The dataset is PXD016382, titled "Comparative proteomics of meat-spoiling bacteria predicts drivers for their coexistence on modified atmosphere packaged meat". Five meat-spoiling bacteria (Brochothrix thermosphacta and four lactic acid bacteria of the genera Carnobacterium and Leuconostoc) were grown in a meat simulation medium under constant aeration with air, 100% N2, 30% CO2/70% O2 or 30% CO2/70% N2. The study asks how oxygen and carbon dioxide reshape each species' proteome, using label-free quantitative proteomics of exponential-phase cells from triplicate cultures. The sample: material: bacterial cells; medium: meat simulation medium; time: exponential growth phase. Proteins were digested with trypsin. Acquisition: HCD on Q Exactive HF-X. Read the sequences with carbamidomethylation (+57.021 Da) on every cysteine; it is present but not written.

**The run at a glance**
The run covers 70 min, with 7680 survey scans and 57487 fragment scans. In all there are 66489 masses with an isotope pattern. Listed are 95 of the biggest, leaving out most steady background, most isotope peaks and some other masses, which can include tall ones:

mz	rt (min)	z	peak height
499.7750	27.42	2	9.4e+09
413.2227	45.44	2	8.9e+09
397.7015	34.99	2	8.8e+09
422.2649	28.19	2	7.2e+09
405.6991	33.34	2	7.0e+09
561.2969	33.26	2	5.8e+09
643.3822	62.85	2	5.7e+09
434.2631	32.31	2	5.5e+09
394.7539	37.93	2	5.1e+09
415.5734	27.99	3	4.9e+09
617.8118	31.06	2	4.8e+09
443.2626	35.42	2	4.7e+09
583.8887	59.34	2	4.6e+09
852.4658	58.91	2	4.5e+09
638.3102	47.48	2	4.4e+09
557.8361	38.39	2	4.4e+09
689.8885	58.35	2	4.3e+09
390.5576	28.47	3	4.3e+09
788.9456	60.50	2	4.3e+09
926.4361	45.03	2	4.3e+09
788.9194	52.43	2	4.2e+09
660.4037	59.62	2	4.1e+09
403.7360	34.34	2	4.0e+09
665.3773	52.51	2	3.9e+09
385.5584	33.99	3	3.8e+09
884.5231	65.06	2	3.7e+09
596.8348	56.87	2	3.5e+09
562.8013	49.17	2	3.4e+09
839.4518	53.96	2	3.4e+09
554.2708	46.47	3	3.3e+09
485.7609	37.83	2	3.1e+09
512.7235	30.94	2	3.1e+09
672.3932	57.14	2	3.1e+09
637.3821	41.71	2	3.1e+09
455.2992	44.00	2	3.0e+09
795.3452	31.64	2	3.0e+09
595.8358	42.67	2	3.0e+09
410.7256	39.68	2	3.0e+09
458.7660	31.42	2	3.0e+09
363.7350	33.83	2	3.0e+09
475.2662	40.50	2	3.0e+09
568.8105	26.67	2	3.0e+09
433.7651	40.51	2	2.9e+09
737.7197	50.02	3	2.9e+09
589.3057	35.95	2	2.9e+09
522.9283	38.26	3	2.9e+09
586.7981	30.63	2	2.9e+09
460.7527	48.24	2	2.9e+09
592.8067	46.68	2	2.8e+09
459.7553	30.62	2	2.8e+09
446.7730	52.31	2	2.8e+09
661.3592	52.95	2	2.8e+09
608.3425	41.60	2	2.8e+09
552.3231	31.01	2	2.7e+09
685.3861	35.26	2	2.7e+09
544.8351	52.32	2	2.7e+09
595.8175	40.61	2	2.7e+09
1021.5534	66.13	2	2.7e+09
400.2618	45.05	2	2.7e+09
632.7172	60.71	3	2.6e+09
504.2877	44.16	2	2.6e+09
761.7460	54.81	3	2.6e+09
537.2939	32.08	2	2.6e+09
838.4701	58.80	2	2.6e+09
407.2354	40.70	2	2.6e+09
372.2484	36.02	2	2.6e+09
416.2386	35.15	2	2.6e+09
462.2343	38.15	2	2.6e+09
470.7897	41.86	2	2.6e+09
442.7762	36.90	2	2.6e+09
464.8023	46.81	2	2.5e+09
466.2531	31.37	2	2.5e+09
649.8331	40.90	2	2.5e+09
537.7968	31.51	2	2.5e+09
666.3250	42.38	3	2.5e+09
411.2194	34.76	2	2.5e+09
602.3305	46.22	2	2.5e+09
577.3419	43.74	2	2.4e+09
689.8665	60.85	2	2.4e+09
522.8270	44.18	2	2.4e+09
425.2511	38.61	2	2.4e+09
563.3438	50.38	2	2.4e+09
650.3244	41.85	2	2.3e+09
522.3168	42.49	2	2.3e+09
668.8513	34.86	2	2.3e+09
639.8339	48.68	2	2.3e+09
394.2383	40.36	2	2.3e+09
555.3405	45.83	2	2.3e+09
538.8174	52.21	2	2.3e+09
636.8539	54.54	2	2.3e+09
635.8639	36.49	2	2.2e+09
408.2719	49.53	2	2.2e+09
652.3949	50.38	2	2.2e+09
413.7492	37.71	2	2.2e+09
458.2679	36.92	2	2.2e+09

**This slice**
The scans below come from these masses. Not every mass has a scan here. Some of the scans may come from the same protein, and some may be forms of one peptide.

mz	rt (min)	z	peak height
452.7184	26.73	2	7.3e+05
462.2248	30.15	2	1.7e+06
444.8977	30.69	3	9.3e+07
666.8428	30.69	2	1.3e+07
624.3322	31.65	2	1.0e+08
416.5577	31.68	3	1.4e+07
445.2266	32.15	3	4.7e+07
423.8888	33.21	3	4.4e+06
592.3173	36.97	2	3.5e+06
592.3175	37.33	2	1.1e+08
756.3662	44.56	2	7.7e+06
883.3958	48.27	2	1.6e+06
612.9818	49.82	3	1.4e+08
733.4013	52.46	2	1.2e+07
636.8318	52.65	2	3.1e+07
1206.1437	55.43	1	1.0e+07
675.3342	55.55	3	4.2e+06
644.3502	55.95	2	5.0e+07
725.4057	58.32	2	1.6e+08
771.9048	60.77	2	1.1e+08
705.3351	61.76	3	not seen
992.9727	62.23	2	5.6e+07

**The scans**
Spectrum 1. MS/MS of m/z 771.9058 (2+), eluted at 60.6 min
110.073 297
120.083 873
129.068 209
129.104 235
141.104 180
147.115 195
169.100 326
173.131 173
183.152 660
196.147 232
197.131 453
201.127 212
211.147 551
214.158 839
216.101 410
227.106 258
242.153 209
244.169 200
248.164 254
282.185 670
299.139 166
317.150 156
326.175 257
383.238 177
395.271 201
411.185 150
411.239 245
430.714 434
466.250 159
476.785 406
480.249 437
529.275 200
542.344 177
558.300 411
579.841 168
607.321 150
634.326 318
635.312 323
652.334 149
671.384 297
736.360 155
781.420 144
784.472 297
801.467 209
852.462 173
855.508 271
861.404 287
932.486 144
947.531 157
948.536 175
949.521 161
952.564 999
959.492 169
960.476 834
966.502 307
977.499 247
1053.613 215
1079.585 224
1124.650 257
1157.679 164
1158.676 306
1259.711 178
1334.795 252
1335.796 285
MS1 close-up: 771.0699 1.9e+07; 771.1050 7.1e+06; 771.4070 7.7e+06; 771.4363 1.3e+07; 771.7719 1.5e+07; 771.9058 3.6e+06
Candidate: TNTFLNAFAESLSK
Assignment confidence: 90%
Fragment annotation: F immonium (120.083), y1-H2O+ (129.104), y1+ (147.115), b2+ (216.101), b3-H2O+ (299.139), b3+ (317.150), y7+ (781.420), y8+ (852.462), y9+ (966.502), y10+ (1079.585)

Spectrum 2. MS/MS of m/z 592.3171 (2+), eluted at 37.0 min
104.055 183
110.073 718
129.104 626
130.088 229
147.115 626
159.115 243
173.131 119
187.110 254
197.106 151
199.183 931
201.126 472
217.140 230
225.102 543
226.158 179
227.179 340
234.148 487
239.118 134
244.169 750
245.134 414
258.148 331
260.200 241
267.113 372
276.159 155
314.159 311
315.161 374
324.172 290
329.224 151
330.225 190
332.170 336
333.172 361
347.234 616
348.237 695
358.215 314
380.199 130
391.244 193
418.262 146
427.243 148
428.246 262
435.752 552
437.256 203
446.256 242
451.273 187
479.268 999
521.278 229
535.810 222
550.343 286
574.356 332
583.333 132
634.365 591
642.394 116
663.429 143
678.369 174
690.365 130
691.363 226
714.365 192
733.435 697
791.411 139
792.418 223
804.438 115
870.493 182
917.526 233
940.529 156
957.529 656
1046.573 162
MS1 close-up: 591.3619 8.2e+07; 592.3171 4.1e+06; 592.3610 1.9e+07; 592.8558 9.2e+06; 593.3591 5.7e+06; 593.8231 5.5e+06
Candidate: HEIIANMVEK
Assignment confidence: 99%
Fragment annotation: M immonium (104.055), H immonium (110.073), y1-H2O+ (129.104), y1-NH3+ (130.088), y1+ (147.115), a2+ (239.118), y2-H2O+ (258.148), b2+ (267.113), y2+ (276.159), b3+ (380.199), b6+ (678.369), y6+ (691.363), y7+ (804.438), y8+ (917.526), y9+ (1046.573)

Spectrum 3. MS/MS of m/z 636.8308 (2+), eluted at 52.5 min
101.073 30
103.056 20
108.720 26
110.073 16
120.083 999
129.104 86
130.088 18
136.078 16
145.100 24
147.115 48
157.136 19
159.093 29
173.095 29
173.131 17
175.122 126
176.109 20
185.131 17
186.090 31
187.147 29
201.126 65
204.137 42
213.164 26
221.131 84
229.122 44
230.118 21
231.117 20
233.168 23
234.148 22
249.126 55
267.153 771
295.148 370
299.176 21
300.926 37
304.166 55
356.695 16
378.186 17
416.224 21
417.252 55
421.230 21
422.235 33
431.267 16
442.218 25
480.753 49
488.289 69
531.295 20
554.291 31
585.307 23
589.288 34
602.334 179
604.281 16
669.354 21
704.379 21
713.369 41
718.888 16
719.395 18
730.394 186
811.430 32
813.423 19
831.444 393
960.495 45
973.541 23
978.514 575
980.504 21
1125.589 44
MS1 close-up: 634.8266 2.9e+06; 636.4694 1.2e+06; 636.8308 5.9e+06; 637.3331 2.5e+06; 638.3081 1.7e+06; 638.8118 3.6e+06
Candidate: FFFTQNALER
Assignment confidence: 99%
Fragment annotation: Q immonium (101.073), F immonium (120.083), int AL-CO (157.136), y1+ (175.122), int AL (185.131), int NA (186.090), int FT-CO (221.131), int TQ (230.118), int FT-H2O (231.117), int FT (249.126), a2+ (267.153), b2+ (295.148), int NAL (299.176), y2+ (304.166), y6-H2O++ (356.695), y7++ (416.224), y3+ (417.252), b3+ (442.218), y8-H2O++ (480.753), y4+ (488.289), y9-H2O++ (554.291), y5-NH3+ (585.307), y5+ (602.334), y6-NH3+ (713.369), y6+ (730.394), y7+ (831.444), y8-H2O+ (960.495), y8+ (978.514), y9+ (1125.589)

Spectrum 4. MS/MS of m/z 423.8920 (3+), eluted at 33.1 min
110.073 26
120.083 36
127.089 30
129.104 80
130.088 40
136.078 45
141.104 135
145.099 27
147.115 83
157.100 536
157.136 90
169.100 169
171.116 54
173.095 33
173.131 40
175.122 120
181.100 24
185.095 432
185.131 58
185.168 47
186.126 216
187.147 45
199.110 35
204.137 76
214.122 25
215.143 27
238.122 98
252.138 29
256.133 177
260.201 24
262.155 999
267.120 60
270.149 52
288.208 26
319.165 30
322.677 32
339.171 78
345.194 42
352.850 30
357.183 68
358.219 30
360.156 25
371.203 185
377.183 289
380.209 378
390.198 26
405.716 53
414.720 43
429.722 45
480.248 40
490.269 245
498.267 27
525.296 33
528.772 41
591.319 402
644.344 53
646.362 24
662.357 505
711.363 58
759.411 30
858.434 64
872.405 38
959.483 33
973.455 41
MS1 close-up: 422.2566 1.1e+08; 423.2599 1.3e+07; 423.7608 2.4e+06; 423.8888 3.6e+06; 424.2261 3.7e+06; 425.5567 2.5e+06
Candidate: NVPTFGEHNVR
Assignment confidence: 80%
Also possible: none of these (20%)
Fragment annotation: H immonium (110.073), F immonium (120.083), y1+ (175.122), a2+ (186.126), b2+ (214.122), y9+++ (352.850), y7++ (429.722), y8++ (480.248), y4+ (525.296), y9++ (528.772), y6+ (711.363), y7+ (858.434), y8+ (959.483)

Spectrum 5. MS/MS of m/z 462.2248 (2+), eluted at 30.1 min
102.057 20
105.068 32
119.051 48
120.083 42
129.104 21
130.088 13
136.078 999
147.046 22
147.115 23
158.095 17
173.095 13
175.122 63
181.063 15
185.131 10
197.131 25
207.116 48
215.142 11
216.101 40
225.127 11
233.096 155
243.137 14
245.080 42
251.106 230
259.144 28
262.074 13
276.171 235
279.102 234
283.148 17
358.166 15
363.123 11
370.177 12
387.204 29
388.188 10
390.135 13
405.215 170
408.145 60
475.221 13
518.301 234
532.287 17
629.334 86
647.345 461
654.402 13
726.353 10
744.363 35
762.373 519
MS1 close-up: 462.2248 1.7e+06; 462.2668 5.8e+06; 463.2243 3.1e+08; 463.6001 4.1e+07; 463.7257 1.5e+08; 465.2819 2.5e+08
Candidate: none found

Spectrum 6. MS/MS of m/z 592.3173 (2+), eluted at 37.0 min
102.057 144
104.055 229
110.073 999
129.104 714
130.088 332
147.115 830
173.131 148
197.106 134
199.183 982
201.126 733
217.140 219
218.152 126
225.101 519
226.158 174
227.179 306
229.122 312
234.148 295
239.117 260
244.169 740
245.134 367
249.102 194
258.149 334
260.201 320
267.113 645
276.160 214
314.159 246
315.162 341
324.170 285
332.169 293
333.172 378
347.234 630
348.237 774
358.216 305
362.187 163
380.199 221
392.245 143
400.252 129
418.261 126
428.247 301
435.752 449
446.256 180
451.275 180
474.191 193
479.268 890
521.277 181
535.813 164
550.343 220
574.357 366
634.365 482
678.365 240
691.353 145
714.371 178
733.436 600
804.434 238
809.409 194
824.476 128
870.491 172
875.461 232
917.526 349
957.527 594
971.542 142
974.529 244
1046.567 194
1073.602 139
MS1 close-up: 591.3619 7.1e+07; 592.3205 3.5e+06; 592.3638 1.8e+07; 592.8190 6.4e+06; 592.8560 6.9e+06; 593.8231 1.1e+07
Same precursor as scan 2 and at about the same time. Recurring here: scan 2's b3+, b6+, y1+, y2+, y6+, y7+, y8+ and y9+.
Candidate: HEIIANMVEK
Assignment confidence: 99%
Fragment annotation: E immonium (102.057), M immonium (104.055), H immonium (110.073), y1-H2O+ (129.104), y1-NH3+ (130.088), y1+ (147.115), a2+ (239.117), b2-H2O+ (249.102), y2-H2O+ (258.149), b2+ (267.113), y2+ (276.160), b3-H2O+ (362.187), b3+ (380.199), b6+ (678.365), y6+ (691.353), y7+ (804.434), b7+ (809.409), y8+ (917.526), y9+ (1046.567)

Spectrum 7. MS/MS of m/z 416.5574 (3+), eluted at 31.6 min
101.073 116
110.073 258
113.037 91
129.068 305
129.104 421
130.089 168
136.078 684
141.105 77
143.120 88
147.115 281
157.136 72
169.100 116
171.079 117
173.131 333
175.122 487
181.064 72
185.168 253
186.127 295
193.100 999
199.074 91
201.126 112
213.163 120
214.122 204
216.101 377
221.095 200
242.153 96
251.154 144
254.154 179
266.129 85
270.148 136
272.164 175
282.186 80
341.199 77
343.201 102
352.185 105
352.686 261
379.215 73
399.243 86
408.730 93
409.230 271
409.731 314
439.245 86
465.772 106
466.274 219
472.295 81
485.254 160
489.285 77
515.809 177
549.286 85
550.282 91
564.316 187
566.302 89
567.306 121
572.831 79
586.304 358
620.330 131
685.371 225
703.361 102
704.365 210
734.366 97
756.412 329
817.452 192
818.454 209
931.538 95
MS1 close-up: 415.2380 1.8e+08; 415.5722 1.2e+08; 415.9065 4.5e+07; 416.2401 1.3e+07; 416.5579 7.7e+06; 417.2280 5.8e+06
Candidate: GYASIAVTGSHGK
Assignment confidence: 99%
Fragment annotation: H immonium (110.073), y1-H2O+ (129.104), y1-NH3+ (130.089), Y immonium (136.078), y1+ (147.115), y2-H2O+ (186.127), a2+ (193.100), b2+ (221.095), int ASI-H2O (254.154), int ASI (272.164), y3+ (341.199), int ASIA (343.201), y5+ (485.254), y6+ (586.304), y7+ (685.371), y8+ (756.412)

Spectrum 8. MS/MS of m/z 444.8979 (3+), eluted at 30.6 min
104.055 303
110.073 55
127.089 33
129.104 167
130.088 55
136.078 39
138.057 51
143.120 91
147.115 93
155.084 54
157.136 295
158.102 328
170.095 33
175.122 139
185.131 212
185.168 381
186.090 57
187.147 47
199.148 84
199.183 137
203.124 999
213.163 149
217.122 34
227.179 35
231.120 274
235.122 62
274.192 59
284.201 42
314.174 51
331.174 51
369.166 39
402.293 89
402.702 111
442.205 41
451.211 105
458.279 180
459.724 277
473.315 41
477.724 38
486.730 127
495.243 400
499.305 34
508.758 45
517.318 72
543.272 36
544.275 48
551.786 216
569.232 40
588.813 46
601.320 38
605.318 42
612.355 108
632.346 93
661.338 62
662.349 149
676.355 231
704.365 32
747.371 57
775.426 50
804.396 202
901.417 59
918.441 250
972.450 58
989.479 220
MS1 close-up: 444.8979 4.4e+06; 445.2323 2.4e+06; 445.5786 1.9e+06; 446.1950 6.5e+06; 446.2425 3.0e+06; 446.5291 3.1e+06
Candidate: MVIANGDDDKVR
Assignment confidence: 99%
Fragment annotation: M immonium (104.055), int IA-CO (157.136), y1+ (175.122), int IA (185.131), int VI-CO (185.168), int AN (186.090), a2+ (203.124), int VI (213.163), b2+ (231.120), y2+ (274.192), int VIA (284.201), y3+ (402.293), y7++ (402.702), y8-NH3++ (451.211), y8++ (459.724), y9-NH3++ (486.730), y9++ (495.243), y4-H2O+ (499.305), y4+ (517.318), y10-NH3++ (543.272), y10++ (551.786), y11++ (601.320), y5+ (632.346), y6+ (747.371), y7+ (804.396), y8-NH3+ (901.417), y8+ (918.441), y9-NH3+ (972.450), y9+ (989.479)

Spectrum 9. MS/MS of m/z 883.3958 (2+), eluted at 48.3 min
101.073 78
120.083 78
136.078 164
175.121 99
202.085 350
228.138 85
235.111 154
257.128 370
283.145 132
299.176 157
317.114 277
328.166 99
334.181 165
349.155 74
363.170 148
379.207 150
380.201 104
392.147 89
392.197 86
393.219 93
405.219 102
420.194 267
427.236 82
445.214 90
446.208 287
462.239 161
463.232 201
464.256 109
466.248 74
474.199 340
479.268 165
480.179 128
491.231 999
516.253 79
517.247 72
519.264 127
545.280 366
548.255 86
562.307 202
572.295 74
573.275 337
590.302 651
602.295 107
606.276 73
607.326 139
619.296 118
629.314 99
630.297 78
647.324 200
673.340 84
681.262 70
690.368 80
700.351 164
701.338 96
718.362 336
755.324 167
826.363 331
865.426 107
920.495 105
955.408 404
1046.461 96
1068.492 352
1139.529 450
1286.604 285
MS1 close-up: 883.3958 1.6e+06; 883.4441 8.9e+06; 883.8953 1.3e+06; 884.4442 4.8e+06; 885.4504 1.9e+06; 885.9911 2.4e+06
Candidate: NSDYFALEACEYQR
Assignment confidence: 99%
Fragment annotation: Q immonium (101.073), F immonium (120.083), Y immonium (136.078), y1+ (175.121), b2+ (202.085), b3+ (317.114), y3+ (466.248), b4+ (480.179), b6-NH3+ (681.262), y5+ (755.324), y6+ (826.363), y7+ (955.408), y8+ (1068.492), y9+ (1139.529), y10+ (1286.604)

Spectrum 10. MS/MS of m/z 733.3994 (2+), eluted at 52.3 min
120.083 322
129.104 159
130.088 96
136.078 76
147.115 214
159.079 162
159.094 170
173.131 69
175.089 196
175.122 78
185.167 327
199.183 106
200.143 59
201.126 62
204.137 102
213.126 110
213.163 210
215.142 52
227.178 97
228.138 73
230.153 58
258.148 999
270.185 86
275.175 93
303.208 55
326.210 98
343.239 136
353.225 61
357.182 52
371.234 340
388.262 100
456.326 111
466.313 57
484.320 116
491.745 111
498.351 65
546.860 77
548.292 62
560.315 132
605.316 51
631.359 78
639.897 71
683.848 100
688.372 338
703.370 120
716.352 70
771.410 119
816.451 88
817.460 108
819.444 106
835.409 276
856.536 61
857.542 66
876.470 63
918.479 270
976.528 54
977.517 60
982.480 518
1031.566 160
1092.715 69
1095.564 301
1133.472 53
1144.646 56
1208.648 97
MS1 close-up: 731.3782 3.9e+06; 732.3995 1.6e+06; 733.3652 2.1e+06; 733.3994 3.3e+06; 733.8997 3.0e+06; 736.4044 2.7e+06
Candidate: TGVLLFM(ox)GAGDIQK
Assignment confidence: 99%
Fragment annotation: F immonium (120.083), y1-H2O+ (129.104), y1-NH3+ (130.088), y1+ (147.115), b2+ (159.079), int VL-CO (185.167), int LL-CO (199.183), int VL (213.163), int LL (227.178), a3+ (230.153), b3+ (258.148), int GVL (270.185), y2+ (275.175), a4+ (343.239), b4-H2O+ (353.225), int DIQ (357.182), b4+ (371.234), y3+ (388.262), a5+ (456.326), b5-H2O+ (466.313), b5+ (484.320), y9++ (491.745), y10++ (548.292), y5+ (560.315), y7+ (688.372), y8-CH4SO+ (771.410), y8+ (835.409), y9-CH4SO+ (918.479), y9+ (982.480), y10-CH4SO+ (1031.566), y10+ (1095.564), y11-CH4SO+ (1144.646), y11+ (1208.648)

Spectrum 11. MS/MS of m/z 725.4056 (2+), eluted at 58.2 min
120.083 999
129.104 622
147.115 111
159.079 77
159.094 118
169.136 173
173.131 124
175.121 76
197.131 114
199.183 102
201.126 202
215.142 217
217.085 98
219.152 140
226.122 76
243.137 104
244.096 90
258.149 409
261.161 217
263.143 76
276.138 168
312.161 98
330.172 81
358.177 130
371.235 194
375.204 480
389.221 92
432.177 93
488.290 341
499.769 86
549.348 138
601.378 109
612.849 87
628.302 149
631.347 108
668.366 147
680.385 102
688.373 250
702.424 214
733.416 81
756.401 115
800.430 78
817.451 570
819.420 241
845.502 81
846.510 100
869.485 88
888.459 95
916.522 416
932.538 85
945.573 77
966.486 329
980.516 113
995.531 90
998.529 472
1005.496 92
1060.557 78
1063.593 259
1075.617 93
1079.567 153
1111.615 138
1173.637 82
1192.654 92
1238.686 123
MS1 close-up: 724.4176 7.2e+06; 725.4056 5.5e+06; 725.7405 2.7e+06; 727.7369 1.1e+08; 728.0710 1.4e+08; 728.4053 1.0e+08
Against scan 10, this peptide measures about 15.99 Da lighter. Shared peaks include scan 10's b2+, b3+, b4+, y1+ and y7+. Moved by the same mass: that scan's y8+ to 819.420, y9+ to 966.486, y10+ to 1079.567, y11+ to 1192.654.
Candidate: TGVLLFMGAGDIQK
Assignment confidence: 99%
Fragment annotation: F immonium (120.083), y1-H2O+ (129.104), y1+ (147.115), b2+ (159.079), int AGD (244.096), b3+ (258.149), b4+ (371.235), y6+ (631.347), y7+ (688.373), y8+ (819.420), y9+ (966.486), y10+ (1079.567), y11+ (1192.654)

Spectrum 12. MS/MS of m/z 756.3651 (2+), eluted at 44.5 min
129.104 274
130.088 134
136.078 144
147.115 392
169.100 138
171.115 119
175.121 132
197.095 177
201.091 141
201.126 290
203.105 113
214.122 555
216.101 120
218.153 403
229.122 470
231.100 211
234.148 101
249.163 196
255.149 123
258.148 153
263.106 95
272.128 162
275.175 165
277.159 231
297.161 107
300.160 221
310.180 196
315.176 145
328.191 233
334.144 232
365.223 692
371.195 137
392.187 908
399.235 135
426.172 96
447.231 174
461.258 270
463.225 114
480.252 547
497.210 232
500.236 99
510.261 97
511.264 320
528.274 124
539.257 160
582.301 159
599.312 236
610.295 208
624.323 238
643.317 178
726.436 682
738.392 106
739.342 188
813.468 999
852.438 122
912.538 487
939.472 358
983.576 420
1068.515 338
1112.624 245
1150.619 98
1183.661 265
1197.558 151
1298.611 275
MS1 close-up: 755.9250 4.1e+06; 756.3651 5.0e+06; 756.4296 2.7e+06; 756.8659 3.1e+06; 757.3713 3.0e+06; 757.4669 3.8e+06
Candidate: VNTEESLDYWQK
Assignment confidence: 99%
Fragment annotation: y1-H2O+ (129.104), y1-NH3+ (130.088), Y immonium (136.078), y1+ (147.115), b2-NH3+ (197.095), b2+ (214.122), y2-NH3+ (258.148), y2+ (275.175), b3-H2O+ (297.161), int LDY (392.187), y3+ (461.258), y4+ (624.323), y6+ (852.438), y7+ (939.472), y8+ (1068.515), y9+ (1197.558), y10+ (1298.611)

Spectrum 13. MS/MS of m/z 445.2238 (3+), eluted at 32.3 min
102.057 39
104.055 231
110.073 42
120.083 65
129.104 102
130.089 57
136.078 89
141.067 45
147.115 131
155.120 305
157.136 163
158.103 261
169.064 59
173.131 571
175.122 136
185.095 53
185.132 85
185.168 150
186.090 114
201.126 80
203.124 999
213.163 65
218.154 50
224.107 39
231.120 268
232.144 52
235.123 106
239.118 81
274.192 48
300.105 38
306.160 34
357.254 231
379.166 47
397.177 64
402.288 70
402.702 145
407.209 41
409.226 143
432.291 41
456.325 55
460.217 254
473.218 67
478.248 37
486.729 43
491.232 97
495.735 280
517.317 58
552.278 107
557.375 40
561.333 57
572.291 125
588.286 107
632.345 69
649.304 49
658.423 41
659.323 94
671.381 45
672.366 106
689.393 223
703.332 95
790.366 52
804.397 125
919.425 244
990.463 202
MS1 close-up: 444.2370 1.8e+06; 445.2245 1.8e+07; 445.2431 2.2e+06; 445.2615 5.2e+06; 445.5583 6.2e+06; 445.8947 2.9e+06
Relative to scan 8, this peptide measures about 0.98 Da heavier. Recurring here: scan 8's b2+, y1+, y2+, y3+, y4+, y5+, y7+ and y7++. Moved by the same mass, divided by the ion's charge: that scan's y8+ to 919.425, y8++ to 460.217, y9+ to 990.463, y9++ to 495.735, y10++ to 552.278.
Candidate: MVIAN(deam)GDDDKVR
Assignment confidence: 99%
Fragment annotation: M immonium (104.055), int IA-CO (157.136), y1+ (175.122), int IA (185.132), int VI-CO (185.168), a2+ (203.124), int VI (213.163), b2+ (231.120), y2+ (274.192), y3+ (402.288), y7++ (402.702), y8++ (460.217), y9-H2O++ (486.729), y9++ (495.735), y4+ (517.317), y10++ (552.278), y5+ (632.345), y7+ (804.397), y8+ (919.425), y9+ (990.463)

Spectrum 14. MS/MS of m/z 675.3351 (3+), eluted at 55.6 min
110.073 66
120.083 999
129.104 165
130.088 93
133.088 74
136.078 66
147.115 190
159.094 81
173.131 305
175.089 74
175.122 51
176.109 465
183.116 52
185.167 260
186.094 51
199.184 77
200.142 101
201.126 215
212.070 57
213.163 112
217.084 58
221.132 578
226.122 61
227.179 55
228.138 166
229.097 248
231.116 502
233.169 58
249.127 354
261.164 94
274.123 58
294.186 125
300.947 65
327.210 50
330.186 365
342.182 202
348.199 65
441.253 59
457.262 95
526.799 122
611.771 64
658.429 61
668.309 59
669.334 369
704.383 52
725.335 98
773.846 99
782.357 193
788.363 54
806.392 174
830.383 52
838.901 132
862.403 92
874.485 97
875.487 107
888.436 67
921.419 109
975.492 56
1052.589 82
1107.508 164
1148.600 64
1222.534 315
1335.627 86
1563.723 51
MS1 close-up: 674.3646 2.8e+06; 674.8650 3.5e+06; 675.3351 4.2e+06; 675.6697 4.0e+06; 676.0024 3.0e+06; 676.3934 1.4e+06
Candidate: FTVINNIDWDHPDYFK
Assignment confidence: 99%
Fragment annotation: H immonium (110.073), F immonium (120.083), y1-H2O+ (129.104), y1-NH3+ (130.088), Y immonium (136.078), y1+ (147.115), W immonium (159.094), int TV-CO (173.131), int TV-H2O (183.116), int VI-CO (185.167), int IN-CO (200.142), int TV (201.126), int VI (213.163), a2+ (221.132), int IN (228.138), int NN (229.097), b2-H2O+ (231.116), b2+ (249.127), y2+ (294.186), int VIN (327.210), b3-H2O+ (330.186), int INN (342.182), b3+ (348.199), int VINN (441.253), y9++ (611.771), y10++ (668.309), y5+ (669.334), y11++ (725.335), y12-NH3++ (773.846), y12++ (782.357), y6+ (806.392), y13-NH3++ (830.383), y13++ (838.901), y14++ (888.436), y7+ (921.419), y8+ (1107.508), y9+ (1222.534), y10+ (1335.627), y12+ (1563.723)

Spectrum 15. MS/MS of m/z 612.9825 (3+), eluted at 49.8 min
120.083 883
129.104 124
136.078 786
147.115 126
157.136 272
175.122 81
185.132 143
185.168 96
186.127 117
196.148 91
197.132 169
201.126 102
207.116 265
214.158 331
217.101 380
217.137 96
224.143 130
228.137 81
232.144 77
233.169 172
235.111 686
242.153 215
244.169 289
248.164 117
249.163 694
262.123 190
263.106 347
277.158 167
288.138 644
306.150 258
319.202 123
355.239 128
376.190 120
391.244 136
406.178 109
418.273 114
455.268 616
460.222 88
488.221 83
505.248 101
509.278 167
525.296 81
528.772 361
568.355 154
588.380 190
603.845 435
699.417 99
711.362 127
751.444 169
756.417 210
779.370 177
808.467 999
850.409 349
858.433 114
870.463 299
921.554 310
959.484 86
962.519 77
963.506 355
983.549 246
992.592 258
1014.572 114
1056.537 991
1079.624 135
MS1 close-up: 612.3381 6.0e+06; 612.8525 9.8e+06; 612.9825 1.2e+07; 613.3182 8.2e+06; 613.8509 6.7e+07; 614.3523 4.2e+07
Candidate: LYGSFNVPTFGEHNVR
Assignment confidence: 90%
Fragment annotation: F immonium (120.083), Y immonium (136.078), y1+ (175.122), a2+ (249.163), b2+ (277.158), int TFG-H2O (288.138), int TFG (306.150), int GSFN (406.178), y4+ (525.296), y9++ (528.772), y6+ (711.362), y7+ (858.433), y8+ (959.484), y9+ (1056.537)

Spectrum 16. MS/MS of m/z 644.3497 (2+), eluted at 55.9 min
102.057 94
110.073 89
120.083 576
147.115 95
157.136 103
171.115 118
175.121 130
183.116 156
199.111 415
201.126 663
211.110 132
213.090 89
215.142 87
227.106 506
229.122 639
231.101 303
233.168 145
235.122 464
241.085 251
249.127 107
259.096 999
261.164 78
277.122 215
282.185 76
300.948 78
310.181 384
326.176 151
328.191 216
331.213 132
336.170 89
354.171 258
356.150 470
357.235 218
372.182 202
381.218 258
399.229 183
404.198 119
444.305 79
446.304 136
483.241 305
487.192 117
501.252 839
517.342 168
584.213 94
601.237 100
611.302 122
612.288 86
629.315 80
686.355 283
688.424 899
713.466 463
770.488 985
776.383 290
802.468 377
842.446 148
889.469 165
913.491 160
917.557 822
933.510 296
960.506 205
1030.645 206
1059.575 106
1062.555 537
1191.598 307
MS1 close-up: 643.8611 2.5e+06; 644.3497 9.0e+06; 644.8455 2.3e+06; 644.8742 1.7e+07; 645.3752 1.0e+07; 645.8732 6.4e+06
Candidate: EVVAIFQPHTF
Assignment confidence: 99%
Fragment annotation: a1+ (102.057), H immonium (110.073), F immonium (120.083), a2+ (201.126), b2-H2O+ (211.110), b2+ (229.122), y2-H2O+ (249.127), b3-H2O+ (310.181), b3+ (328.191), int PHT (336.170), b4-H2O+ (381.218), b4+ (399.229), y3+ (404.198), y4-H2O+ (483.241), y4+ (501.252), y5-H2O+ (611.302), y5-NH3+ (612.288), y5+ (629.315), y6+ (776.383), y7+ (889.469), y8+ (960.506), y9+ (1059.575)

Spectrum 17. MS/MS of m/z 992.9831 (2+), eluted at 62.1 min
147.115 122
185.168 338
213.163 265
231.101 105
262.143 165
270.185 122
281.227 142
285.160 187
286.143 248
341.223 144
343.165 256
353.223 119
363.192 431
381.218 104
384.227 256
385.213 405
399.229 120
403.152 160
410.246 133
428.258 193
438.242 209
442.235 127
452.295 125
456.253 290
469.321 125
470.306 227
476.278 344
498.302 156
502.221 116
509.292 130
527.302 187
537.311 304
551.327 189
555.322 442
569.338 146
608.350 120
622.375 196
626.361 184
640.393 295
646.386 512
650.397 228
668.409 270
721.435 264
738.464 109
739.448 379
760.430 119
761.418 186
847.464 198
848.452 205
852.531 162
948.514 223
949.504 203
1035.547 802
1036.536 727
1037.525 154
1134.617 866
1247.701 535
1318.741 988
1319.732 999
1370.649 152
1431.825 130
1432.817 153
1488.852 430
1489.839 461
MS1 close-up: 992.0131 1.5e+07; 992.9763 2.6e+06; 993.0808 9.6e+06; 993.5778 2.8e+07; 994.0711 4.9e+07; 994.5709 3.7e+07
Candidate: TEGDVIDAFQSMVEQTSK
Assignment confidence: 90%
Fragment annotation: y1+ (147.115), b2+ (231.101), b4+ (403.152), b5+ (502.221), y12+ (1370.649)

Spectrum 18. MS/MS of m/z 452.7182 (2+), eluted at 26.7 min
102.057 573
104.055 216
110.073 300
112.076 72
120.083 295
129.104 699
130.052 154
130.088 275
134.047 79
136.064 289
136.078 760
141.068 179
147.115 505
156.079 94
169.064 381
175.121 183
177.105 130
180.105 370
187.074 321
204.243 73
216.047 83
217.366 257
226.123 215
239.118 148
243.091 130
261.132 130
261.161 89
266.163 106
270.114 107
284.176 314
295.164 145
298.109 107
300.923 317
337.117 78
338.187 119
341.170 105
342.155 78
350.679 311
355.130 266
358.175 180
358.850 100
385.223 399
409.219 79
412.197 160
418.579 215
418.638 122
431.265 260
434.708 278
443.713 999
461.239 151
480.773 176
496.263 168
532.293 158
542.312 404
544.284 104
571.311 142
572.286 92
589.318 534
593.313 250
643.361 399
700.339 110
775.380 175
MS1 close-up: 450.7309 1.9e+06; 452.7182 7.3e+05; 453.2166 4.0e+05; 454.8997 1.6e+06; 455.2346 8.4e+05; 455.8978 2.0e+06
Candidate: EGEGFTHK
Assignment confidence: 99%
Fragment annotation: a1+ (102.057), H immonium (110.073), F immonium (120.083), y1-H2O+ (129.104), y1-NH3+ (130.088), y1+ (147.115), b2-H2O+ (169.064), b2+ (187.074), int TH (239.118), y2-H2O+ (266.163), y2+ (284.176), y5++ (295.164), b3-H2O+ (298.109), y6-H2O++ (350.679), b4-H2O+ (355.130), y3+ (385.223), precursor-H2O++ (443.713), y4+ (532.293), y5-H2O+ (571.311), y5-NH3+ (572.286), y5+ (589.318), y6-H2O+ (700.339), y7+ (775.380)

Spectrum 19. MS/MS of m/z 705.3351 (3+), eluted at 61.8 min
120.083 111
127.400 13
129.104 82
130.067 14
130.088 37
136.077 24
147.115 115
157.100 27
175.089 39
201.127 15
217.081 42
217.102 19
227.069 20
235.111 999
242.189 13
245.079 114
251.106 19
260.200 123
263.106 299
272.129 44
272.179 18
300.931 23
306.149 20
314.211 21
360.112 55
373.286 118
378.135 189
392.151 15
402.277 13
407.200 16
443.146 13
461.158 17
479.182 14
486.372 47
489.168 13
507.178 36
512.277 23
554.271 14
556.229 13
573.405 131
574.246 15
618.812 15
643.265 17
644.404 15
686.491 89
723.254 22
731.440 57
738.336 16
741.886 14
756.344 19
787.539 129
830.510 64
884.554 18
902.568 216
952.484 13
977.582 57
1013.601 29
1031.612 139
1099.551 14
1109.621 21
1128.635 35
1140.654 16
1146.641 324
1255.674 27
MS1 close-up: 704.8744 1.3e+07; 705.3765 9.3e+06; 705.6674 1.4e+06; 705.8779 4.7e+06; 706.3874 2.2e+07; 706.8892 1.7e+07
Candidate: none found

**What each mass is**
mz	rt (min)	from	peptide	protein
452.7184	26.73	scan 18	EGEGFTHK	yxkD
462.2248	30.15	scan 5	not assigned	-
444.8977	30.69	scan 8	MVIANGDDDKVR	murC
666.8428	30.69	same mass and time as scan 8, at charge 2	MVIANGDDDKVR	murC
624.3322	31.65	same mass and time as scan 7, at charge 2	GYASIAVTGSHGK	murC
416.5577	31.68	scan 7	GYASIAVTGSHGK	murC
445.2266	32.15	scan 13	MVIAN(deam)GDDDKVR	murC
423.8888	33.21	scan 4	NVPTFGEHNVR (uncertain)	murC, if the peptide is right
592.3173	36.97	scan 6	HEIIANMVEK	yxkD
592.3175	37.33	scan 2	HEIIANMVEK	yxkD
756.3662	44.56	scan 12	VNTEESLDYWQK	Ring-cleaving dioxygenase (A0A291BYJ5)
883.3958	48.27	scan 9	NSDYFALEACEYQR	murC
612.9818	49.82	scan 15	LYGSFNVPTFGEHNVR	murC
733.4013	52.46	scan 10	TGVLLFM(ox)GAGDIQK	murC
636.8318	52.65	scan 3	FFFTQNALER	murC
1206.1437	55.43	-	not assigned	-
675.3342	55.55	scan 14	FTVINNIDWDHPDYFK	murC
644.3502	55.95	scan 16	EVVAIFQPHTF	murC
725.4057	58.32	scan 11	TGVLLFMGAGDIQK	murC
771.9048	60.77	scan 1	TNTFLNAFAESLSK	murC
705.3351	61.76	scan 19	not assigned	-
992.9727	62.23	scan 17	TEGDVIDAFQSMVEQTSK	murC

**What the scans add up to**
- Scans 1, 3, 7, 8, 9, 10, 11, 13, 14, 15, 16 and 17: 10 peptides of UDP-N-acetylmuramate--L-alanine ligase (murC, A0A1D2KZZ0). These scans cover residues 36-45, 100-112, 143-156, 165-210, 251-266, 335-345, 348-361 and 409-422 of its 435 residues. Scan 4 may belong here too.
- Scans 2, 6 and 18: 2 peptides of Efflux transporter (yxkD, A0A1D2KND6). These scans cover residues 204-213 and 270-277 of its 280 residues.